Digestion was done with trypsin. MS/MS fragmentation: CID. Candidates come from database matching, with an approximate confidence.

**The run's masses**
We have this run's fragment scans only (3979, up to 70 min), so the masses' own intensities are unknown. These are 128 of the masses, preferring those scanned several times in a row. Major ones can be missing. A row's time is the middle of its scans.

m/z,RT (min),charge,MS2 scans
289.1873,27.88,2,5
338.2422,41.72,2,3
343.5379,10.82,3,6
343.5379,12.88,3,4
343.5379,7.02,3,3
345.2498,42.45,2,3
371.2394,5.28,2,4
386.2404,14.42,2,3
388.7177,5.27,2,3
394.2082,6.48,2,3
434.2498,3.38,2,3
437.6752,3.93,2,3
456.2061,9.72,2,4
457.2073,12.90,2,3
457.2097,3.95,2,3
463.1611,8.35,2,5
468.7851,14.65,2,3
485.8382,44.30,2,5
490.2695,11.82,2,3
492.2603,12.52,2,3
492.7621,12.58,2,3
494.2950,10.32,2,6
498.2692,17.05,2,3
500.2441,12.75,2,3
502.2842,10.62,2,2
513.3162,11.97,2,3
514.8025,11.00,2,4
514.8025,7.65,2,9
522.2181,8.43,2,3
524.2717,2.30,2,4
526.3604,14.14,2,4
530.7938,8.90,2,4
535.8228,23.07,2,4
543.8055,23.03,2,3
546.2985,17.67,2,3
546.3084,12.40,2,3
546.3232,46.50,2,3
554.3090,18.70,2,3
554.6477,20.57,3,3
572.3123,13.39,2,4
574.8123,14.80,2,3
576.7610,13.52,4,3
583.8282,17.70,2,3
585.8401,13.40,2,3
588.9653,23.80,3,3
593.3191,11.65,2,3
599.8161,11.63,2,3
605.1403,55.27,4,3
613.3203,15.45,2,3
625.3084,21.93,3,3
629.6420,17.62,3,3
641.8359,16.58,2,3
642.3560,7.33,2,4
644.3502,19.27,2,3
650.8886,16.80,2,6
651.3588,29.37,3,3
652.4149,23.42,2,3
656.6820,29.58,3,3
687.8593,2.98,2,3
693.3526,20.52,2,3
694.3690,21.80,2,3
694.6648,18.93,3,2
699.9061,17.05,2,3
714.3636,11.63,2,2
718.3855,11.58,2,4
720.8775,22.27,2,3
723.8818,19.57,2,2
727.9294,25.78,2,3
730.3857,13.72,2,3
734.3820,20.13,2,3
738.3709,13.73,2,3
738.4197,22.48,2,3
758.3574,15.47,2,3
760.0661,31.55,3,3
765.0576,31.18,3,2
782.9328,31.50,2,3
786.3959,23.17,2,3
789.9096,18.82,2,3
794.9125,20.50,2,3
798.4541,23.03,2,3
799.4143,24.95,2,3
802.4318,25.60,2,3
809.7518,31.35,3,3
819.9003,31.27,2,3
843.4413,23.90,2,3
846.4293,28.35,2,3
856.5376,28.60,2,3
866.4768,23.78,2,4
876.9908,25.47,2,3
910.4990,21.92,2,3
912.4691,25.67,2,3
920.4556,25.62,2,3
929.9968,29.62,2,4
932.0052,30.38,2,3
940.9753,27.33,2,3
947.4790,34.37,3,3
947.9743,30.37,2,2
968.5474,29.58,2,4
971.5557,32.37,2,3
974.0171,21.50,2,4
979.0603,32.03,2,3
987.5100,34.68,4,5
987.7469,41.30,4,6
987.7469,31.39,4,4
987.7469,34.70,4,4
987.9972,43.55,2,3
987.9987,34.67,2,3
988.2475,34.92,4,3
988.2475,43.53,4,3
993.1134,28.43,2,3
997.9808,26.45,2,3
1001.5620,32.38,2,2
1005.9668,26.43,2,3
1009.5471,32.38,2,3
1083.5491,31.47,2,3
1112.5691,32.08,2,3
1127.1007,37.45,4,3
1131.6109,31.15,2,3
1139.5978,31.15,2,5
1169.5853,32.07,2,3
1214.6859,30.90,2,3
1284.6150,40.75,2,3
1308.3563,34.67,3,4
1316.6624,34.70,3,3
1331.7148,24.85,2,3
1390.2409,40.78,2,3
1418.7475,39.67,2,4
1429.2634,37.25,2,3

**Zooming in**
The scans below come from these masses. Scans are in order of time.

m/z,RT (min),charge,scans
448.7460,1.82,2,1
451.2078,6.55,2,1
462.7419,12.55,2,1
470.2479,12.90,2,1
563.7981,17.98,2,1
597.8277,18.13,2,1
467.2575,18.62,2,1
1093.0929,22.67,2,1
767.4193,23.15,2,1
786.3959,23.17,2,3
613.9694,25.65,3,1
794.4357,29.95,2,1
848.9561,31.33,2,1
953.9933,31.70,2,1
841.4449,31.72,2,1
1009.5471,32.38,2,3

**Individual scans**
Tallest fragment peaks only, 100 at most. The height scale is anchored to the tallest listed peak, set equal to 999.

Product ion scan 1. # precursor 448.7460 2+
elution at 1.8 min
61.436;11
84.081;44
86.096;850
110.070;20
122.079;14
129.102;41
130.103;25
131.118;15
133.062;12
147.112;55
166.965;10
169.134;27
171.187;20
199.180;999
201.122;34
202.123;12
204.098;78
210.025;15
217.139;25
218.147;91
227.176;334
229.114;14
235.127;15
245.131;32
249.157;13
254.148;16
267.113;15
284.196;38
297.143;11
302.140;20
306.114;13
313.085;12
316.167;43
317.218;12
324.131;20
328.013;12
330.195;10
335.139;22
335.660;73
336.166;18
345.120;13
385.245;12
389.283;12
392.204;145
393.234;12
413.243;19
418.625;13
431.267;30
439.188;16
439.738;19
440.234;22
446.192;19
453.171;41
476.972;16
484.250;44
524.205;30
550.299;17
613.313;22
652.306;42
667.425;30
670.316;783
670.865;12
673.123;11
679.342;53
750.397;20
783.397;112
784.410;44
Explained peaks: 199.180 a2, 86.096 imm(L/I), 670.316 y6, 227.176 b2, 392.204 y7^2, 783.397 y7, 218.147 y2, 335.660 y6^2, 147.112 y1, 679.342 b6, 484.250 y4, 84.081 imm(K-NH3), 652.306 y6-H2O, 453.171 internal GEHE, 129.102 y1-H2O, 284.196 b3, 201.122 y2-NH3, 440.234 precursor-NH3^2, 110.070 imm(H), 324.131 internal GEH, 413.243 b4, 439.738 precursor-H2O^2, 550.299 b5, 385.245 a4
Proposed sequence: LIGEHEAK
Confidence: confident, 99%

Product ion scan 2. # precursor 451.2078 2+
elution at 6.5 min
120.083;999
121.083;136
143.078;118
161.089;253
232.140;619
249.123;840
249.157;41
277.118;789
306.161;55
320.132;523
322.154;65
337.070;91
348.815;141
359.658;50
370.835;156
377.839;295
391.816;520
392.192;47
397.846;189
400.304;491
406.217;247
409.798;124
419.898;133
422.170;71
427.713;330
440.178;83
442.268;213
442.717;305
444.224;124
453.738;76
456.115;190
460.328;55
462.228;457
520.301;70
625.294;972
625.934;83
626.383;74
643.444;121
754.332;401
Explained peaks: 120.083 imm(F), 625.294 y5, 249.123 a2, 277.118 b2, 232.140 y2, 462.228 y4, 754.332 y6, 444.224 y4-H2O, 440.178 b3, 422.170 b3-H2O
Proposed sequence: FEYTEGR
Confidence: fairly confident, 95%

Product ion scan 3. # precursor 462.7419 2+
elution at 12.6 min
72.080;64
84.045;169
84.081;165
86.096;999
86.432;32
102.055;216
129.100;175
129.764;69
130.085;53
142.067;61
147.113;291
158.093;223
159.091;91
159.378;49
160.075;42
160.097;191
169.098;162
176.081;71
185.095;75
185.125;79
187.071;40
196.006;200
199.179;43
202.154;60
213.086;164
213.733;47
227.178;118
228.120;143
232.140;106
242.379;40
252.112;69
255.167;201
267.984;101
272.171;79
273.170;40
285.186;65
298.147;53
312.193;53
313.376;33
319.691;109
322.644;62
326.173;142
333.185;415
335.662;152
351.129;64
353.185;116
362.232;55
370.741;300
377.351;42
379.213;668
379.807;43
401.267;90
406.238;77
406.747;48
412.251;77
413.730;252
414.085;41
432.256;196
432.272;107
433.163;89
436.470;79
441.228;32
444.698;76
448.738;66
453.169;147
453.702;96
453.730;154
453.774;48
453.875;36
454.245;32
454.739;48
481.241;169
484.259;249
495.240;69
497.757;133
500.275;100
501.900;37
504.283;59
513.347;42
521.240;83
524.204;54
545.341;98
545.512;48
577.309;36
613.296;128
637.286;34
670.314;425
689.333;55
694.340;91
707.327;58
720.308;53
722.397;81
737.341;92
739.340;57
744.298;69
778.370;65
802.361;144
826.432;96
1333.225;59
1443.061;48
Compared with scan 1, the neutral mass is about 27.99 Da heavier. The peaks in common include scan 1's y1, y4, y6 and y6^2. Shifted by that mass: that scan's b2 to 255.167, b3 to 312.193, b4 to 441.228, b6 to 707.327.
Explained peaks: 86.096 imm(L/I), 670.314 y6, 147.113 y1, 484.259 y4, 102.055 imm(E), 255.167 b2, 84.045 imm(E-H2O), 84.081 imm(K-NH3), 453.730 precursor-H2O^2, 335.662 y6^2, 453.169 internal GEHE, 613.296 y5, 227.178 a2, 778.370 b7, 707.327 b6, 689.333 b6-H2O, 312.193 b3, 298.147 y5-H2O^2, 130.085 y1-NH3, 441.228 b4
Proposed sequence: (fo)-LIGEHEAK
Confidence: leaning, 75%

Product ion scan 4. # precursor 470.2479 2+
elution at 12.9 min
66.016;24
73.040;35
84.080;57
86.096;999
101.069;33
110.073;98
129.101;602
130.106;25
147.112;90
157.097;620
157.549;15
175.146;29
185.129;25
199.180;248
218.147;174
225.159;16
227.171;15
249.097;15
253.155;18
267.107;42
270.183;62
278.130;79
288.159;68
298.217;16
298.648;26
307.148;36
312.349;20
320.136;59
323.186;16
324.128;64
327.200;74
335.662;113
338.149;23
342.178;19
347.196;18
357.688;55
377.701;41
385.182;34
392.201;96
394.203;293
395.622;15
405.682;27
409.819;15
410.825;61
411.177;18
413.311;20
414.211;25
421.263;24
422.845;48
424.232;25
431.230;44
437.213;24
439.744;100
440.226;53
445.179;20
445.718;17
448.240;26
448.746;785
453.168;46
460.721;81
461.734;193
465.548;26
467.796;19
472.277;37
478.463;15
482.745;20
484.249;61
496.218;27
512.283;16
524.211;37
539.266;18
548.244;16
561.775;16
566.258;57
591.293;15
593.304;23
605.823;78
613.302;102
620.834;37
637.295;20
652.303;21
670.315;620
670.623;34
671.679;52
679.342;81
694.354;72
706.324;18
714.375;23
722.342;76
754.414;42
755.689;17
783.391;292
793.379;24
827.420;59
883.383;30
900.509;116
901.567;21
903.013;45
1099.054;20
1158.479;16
Against scan 1, this peptide measures about 43.00 Da heavier. Recurring here: scan 1's y1, y2, y4, y6, y6^2, y7 and y7^2. Shifted by that mass: that scan's b2 to 270.183, b3 to 327.200, b5 to 593.304, b6 to 722.342.
Explained peaks: 86.096 imm(L/I), 157.097 b1, 670.315 y6, 129.101 a1, 783.391 y7, 461.734 precursor-NH3^2, 218.147 y2, 335.662 y6^2, 613.302 y5, 110.073 imm(H), 392.201 y7^2, 147.112 y1, 722.342 b6, 327.200 b3, 324.128 internal GEH, 270.183 b2, 484.249 y4, 84.080 imm(K-NH3), 453.168 internal GEHE, 267.107 internal EH, 307.148 y5^2, 130.106 a1 13C, 793.379 b7, 437.213 internal IGEH, 593.304 b5, 652.303 y6-H2O, 347.196 y3, 249.097 internal EH-H2O
Proposed sequence: (carb)-LIGEHEAK
Confidence: leaning, 80%

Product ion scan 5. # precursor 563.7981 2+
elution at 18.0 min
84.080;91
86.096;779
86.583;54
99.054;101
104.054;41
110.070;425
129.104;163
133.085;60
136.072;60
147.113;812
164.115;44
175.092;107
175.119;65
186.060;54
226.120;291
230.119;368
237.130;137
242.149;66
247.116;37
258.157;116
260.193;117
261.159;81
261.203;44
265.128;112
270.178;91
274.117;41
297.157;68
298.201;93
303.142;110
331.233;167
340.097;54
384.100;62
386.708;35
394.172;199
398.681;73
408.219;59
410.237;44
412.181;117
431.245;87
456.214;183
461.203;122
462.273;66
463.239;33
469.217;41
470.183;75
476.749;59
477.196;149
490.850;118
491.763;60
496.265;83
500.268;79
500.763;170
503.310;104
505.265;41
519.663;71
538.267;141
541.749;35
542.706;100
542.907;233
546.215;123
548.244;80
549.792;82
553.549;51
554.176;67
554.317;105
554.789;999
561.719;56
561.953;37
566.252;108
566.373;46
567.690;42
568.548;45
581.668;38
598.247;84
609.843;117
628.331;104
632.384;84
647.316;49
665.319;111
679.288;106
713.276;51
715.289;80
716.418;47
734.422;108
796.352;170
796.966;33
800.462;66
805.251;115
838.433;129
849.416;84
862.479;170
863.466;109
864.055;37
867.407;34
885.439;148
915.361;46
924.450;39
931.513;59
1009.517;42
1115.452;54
Explained peaks: 554.789 precursor-H2O^2, 147.113 y1, 86.096 imm(L/I), 110.070 imm(H), 394.172 b3, 862.479 y8, 796.352 b7, 331.233 y3, 129.104 y1-H2O, 237.130 a2, 260.193 y2, 265.128 b2, 665.319 b6, 566.252 b5, 84.080 imm(K-NH3), 632.384 y6, 548.244 b5-H2O, 500.268 y9^2, 398.681 b7^2, 462.273 y4, 491.763 y9-NH3^2, 647.316 b6-H2O, 104.054 imm(M), 247.116 b2-H2O, 867.407 b8
Proposed sequence: (fo)-VHETAVMALK
Confidence: fairly confident, 90%

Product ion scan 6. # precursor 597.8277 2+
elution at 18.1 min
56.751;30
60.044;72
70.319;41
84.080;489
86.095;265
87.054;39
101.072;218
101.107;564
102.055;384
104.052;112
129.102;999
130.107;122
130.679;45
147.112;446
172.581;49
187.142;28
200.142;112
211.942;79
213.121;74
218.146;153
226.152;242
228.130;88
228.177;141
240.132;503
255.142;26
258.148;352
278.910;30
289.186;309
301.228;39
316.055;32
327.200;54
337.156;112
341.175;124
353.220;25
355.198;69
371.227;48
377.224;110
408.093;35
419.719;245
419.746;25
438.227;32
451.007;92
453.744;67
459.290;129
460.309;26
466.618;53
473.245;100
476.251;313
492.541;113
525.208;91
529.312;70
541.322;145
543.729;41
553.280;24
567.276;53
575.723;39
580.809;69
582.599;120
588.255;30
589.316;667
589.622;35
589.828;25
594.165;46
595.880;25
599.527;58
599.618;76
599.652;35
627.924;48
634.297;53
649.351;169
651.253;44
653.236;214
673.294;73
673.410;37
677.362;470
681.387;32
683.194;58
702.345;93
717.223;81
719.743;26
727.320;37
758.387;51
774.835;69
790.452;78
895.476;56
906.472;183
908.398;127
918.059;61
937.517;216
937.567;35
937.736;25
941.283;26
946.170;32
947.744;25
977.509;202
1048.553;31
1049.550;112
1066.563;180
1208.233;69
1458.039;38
Explained peaks: 129.102 y1-H2O, 589.316 precursor-NH3^2, 101.107 a1, 240.132 b2-H2O, 84.080 imm(K-NH3), 677.362 y7, 147.112 y1, 102.055 imm(E), 258.148 b2, 289.186 y3, 86.095 imm(L/I), 937.517 y9, 977.509 b9, 906.472 b8, 1066.563 y10, 218.146 y2, 459.290 y5, 1049.550 y10-NH3, 104.052 imm(M), 377.224 a3, 790.452 y8, 60.044 imm(S), 453.744 b8^2, 1048.553 b10
Proposed sequence: KEFLMSGLAAK
Confidence: confident, 99%

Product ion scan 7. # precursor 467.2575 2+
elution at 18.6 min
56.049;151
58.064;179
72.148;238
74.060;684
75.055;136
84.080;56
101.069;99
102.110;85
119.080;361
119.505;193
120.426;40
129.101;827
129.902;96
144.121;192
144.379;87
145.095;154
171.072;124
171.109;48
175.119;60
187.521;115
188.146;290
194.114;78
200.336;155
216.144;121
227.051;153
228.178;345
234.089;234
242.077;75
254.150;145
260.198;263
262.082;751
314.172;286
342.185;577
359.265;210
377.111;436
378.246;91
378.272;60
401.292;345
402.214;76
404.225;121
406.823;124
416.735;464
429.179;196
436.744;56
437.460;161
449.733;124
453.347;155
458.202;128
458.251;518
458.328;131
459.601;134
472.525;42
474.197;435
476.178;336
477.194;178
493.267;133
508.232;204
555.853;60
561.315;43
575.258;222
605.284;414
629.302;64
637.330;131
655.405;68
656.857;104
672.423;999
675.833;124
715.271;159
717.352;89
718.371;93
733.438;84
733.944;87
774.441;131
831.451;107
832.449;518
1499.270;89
Explained peaks: 672.423 y6, 262.082 b2, 74.060 a1, 832.449 y7, 458.251 precursor-H2O^2, 416.735 y7^2, 377.111 b3, 474.197 internal C(cam)DVV, 476.178 b4, 314.172 internal DVV, 260.198 y2, 234.089 a2, 575.258 b5, 359.265 y3, 458.328 y4, 655.405 y6-NH3, 84.080 imm(K-NH3)
Proposed sequence: TC(cam)DVVVKL
Confidence: fairly confident, 95%

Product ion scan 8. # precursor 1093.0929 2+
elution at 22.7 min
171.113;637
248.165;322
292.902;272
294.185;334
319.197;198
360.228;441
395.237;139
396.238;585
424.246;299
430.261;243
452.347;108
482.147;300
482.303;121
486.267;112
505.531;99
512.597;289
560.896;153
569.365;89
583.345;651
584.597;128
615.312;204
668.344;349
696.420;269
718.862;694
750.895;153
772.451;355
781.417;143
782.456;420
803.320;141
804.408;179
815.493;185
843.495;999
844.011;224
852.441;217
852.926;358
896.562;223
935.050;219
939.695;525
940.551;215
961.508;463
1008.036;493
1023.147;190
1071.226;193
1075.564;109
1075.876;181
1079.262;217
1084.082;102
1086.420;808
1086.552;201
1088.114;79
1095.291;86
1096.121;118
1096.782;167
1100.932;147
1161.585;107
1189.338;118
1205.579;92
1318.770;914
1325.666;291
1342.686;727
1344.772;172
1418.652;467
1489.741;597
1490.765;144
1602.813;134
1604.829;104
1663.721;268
Explained peaks: 843.495 b8, 1342.686 y12, 583.345 b6, 171.113 b2, 1489.741 y13, 1008.036 y18^2, 248.165 y2, 1325.666 y12-NH3, 696.420 b7, 852.441 y15^2, 940.551 b9, 319.197 y3, 804.408 y7, 1602.813 y14, 482.303 b5, 1084.082 precursor-H2O^2
Proposed sequence: VAPTITLFPPSKEELNEATK
Confidence: fairly confident, 90%

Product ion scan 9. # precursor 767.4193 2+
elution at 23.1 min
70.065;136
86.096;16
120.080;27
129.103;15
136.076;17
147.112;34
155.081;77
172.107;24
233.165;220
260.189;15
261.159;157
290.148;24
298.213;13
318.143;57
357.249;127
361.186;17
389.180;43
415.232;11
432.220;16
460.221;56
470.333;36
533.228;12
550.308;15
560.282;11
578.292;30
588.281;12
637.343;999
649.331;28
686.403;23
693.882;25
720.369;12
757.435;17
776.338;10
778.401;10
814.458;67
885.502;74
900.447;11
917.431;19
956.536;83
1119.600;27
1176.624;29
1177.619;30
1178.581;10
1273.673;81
Explained peaks: 637.343 y13^2, 233.165 a2, 261.159 b2, 70.065 imm(P), 357.249 y3, 956.536 y10, 1273.673 y13, 155.081 internal PG, 885.502 y9, 814.458 y8, 318.143 internal PGY, 460.221 internal PGYAA, 389.180 internal PGYA, 470.333 y4, 147.112 y1, 578.292 b5, 1177.619 y12 13C, 1176.624 y12, 649.331 b6, 1119.600 y11, 120.080 imm(F), 693.882 y14^2, 686.403 y6, 136.076 imm(Y), 757.435 y7, 86.096 imm(L/I), 129.103 y1-H2O, 720.369 b7, 415.232 b4, 560.282 b5-H2O
Proposed sequence: FLPGYAAGASELPLK
Confidence: confident, 99%

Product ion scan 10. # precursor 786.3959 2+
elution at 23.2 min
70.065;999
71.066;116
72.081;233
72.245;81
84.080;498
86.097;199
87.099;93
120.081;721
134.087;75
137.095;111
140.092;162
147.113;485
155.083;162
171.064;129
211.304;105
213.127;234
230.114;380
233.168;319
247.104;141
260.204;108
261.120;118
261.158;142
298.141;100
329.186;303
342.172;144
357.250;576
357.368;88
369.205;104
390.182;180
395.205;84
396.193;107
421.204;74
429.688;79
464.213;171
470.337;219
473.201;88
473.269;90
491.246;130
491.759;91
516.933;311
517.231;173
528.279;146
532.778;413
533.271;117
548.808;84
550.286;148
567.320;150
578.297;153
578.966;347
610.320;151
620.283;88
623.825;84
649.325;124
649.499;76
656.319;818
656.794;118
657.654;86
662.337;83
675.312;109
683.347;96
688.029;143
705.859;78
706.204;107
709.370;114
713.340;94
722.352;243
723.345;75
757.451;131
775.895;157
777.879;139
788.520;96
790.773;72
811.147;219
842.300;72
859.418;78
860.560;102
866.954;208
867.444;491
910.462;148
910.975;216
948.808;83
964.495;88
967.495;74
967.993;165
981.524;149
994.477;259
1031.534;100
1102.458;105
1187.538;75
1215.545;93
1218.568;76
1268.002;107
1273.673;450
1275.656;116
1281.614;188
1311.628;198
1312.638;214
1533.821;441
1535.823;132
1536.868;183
Explained peaks: 70.065 imm(P), 656.319 y13^2, 120.081 imm(F), 357.250 y3, 84.080 imm(K-NH3), 147.113 y1, 233.168 a2, 994.477 y10, 470.337 y4, 1312.638 y13 13C, 86.097 imm(L/I), 1311.628 y13, 578.297 b5, 261.158 b2, 777.879 precursor-NH3^2, 649.325 b6, 1102.458 b11, 1215.545 b12
Proposed sequence: FLPGYAAGASELPLK with a potassium ion in place of a proton (+37.956 Da) (unlocalised)
Confidence: tentative, 40%

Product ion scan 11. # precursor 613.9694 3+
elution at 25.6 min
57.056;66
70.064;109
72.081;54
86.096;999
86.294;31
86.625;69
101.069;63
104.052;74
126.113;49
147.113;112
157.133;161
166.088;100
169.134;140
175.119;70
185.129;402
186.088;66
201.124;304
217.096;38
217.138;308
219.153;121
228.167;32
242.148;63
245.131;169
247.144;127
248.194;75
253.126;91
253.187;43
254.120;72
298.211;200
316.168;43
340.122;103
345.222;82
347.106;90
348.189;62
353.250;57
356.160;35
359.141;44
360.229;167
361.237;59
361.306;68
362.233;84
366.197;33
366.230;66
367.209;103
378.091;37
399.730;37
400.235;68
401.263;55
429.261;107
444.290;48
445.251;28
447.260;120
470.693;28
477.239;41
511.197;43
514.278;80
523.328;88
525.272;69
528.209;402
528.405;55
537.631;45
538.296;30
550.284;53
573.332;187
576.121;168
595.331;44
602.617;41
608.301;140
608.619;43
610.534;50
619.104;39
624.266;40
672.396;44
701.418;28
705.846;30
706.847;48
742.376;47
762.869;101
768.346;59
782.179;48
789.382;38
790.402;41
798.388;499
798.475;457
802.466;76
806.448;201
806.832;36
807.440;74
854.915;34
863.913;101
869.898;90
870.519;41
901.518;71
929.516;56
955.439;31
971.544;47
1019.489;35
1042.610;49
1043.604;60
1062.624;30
Explained peaks: 86.096 imm(L/I), 798.388 y16^2, 217.138 a2, 573.332 y5, 245.131 b2, 608.301 precursor-NH3^3, 762.869 y15^2, 863.913 y17^2, 345.222 y3, 104.052 imm(M), 175.119 y1, 72.081 imm(V), 444.290 y4, 672.396 y6, 316.168 b3, 789.382 y16-H2O^2, 705.846 y14^2
Proposed sequence: LMANSAGSVADLVEVGIR + a calcium ion in place of two protons (+37.947 Da) (site open)
Confidence: fairly confident, 90%

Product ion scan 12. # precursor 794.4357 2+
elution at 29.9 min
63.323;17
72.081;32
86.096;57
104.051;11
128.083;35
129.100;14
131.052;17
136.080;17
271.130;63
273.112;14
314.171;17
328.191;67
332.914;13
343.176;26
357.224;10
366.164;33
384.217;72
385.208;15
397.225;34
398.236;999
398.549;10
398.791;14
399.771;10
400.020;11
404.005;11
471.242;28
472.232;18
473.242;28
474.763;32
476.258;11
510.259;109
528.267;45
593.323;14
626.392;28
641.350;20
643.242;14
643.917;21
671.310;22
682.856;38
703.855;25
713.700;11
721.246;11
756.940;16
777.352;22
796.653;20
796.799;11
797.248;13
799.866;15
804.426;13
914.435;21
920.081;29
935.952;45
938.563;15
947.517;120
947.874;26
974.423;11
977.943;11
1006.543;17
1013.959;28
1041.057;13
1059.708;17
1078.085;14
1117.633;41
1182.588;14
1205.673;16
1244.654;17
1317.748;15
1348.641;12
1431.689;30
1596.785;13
Explained peaks: 947.517 y8, 510.259 b5-H2O, 384.217 b3, 271.130 b2, 86.096 imm(L/I), 528.267 b5, 1117.633 y10, 471.242 b4, 641.350 b6, 1317.748 y12
Proposed sequence: (fo)-LEISGLPENAYLLK
Confidence: tentative, 40%

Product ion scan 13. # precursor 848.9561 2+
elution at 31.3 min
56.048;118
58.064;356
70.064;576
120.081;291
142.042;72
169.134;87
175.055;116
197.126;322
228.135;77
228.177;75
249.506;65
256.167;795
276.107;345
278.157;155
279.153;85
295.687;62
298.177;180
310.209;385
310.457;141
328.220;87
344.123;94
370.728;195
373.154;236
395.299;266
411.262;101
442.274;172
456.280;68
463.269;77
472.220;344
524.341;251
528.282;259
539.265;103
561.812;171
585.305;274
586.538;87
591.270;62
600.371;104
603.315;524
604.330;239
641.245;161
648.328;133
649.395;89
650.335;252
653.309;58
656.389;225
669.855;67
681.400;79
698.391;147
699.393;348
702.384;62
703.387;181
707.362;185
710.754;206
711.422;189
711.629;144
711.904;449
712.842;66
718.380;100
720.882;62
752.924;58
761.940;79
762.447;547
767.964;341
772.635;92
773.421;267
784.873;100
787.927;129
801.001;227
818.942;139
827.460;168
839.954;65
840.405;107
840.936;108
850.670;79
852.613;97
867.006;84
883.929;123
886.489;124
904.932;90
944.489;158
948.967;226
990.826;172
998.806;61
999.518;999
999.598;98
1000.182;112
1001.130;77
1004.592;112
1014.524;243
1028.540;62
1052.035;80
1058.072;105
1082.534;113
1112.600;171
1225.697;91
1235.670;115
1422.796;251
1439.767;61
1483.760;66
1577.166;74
Explained peaks: 999.518 y9, 70.064 imm(P), 603.315 y5, 472.220 b4, 585.305 b5, 773.421 y7, 604.330 y11-H2O^2, 373.154 b3, 298.177 internal TPV, 1112.600 y10, 278.157 y2, 698.391 b6, 175.055 b1, 411.262 internal TPVL, 1225.697 y11, 649.395 internal PVLLPE, 761.940 y14^2, 839.954 precursor-H2O^2, 702.384 y6, 752.924 y14-H2O^2
Proposed sequence: (carb)-MTPVLLPEAVPDIMK
Confidence: fairly confident, 90%

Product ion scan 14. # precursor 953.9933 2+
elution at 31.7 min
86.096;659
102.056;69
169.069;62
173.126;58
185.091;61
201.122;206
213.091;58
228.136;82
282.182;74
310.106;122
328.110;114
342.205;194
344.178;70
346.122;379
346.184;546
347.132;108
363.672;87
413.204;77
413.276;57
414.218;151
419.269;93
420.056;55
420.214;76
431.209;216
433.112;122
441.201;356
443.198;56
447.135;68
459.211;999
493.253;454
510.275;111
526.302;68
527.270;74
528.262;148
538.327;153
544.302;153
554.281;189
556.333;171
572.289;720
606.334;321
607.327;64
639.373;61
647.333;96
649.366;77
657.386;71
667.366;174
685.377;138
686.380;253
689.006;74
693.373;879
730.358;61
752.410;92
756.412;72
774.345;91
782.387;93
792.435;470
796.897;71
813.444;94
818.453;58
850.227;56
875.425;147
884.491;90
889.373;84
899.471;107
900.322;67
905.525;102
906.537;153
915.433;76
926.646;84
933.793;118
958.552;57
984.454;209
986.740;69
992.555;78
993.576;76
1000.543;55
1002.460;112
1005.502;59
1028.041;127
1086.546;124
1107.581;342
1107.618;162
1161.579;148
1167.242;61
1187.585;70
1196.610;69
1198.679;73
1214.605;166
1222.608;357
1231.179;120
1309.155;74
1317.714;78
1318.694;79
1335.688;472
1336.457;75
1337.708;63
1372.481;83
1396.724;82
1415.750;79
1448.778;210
Explained peaks: 459.211 b4, 693.373 y6, 572.289 b5, 86.096 imm(L/I), 346.184 y3, 1335.688 y12, 792.435 y7, 493.253 y4, 346.122 b3, 1222.608 y11, 441.201 b4-H2O, 1107.581 y10, 606.334 y5, 1448.778 y13, 984.454 b9-H2O, 201.122 internal SL, 342.205 internal DLL, 554.281 b5-H2O, 667.366 b6-H2O, 1214.605 b11, 544.302 a5, 685.377 b6, 328.110 b3-H2O, 1002.460 b9, 905.525 y8, 782.387 b7-H2O, 1396.724 b13-H2O, 992.555 y9, 915.433 b8, 657.386 a6, 1196.610 b11-H2O, 102.056 a1, 213.091 b2-H2O, 413.276 internal LVSL
Proposed sequence: ETDLLLDDSLVSLFGNR
Confidence: confident, 99%

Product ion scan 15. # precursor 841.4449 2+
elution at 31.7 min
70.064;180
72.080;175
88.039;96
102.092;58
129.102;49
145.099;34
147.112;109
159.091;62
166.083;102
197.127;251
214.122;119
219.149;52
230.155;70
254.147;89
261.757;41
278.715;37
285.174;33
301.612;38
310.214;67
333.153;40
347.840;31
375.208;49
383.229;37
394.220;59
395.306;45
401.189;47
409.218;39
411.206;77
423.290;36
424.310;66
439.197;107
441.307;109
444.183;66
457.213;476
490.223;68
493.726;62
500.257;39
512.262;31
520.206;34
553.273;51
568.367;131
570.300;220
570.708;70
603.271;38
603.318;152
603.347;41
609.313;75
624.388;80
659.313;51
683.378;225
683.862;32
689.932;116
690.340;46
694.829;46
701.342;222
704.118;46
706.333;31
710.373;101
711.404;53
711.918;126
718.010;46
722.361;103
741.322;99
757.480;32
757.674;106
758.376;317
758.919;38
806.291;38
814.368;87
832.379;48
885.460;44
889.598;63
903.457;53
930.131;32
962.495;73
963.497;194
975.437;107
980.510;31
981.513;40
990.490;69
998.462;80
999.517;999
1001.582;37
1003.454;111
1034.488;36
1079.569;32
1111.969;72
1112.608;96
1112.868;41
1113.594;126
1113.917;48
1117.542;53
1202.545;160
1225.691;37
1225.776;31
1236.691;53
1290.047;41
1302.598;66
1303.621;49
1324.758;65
Compared with scan 13, this peptide measures about 15.02 Da lighter. Shared peaks include that scan's y5, y9, y10 and y11. Moved by the same mass: scan 13's b6 to 683.378.
Explained peaks: 999.517 y9, 457.213 b4, 683.378 b6, 570.300 b5, 70.064 imm(P), 72.080 imm(V), 603.318 y5, 147.112 y1, 439.197 b4-H2O, 1112.608 y10, 88.039 imm(D), 962.495 b9-H2O, 310.214 internal PVL, 1324.758 y12, 711.404 y13^2, 129.102 y1-H2O, 981.513 y9-H2O, 500.257 y9^2, 1225.691 y11, 1079.569 b10, 980.510 b9
Proposed sequence: (fo)-MTPVLLPEAVPDIMK
Confidence: fairly confident, 85%

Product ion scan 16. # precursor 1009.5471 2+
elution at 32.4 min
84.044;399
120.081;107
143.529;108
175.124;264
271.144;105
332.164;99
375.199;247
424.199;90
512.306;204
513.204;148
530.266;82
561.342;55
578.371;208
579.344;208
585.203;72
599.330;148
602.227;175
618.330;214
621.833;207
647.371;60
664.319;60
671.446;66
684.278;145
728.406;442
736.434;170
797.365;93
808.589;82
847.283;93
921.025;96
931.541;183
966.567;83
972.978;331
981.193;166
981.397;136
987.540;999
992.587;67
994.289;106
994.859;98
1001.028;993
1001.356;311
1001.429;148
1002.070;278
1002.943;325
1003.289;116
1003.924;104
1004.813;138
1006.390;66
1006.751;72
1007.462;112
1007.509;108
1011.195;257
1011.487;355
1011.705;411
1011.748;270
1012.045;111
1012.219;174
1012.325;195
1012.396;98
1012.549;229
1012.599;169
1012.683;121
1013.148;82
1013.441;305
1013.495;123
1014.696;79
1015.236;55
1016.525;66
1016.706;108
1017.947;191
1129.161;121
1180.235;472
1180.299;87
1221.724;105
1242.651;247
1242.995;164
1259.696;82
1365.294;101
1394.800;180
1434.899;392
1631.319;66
Explained peaks: none
Proposed sequence: no peptide assigned

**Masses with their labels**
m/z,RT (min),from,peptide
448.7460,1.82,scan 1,LIGEHEAK
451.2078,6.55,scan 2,FEYTEGR
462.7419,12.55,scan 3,(fo)-LIGEHEAK (uncertain)
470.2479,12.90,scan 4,(carb)-LIGEHEAK (uncertain)
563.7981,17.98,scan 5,(fo)-VHETAVMALK
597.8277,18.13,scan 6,KEFLMSGLAAK
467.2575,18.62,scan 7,TC(cam)DVVVKL
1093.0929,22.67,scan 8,VAPTITLFPPSKEELNEATK
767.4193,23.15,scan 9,FLPGYAAGASELPLK
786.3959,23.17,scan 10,FLPGYAAGASELPLK with a potassium ion in place of a proton (+37.956 Da); the site is not settled (only a guess)
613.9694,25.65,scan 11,LMANSAGSVADLVEVGIR with a calcium ion in place of two protons (+37.947 Da) (unlocalised)
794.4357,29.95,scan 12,(fo)-LEISGLPENAYLLK (only a guess)
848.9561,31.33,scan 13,(carb)-MTPVLLPEAVPDIMK
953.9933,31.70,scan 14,ETDLLLDDSLVSLFGNR
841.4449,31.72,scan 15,(fo)-MTPVLLPEAVPDIMK
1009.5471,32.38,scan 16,no label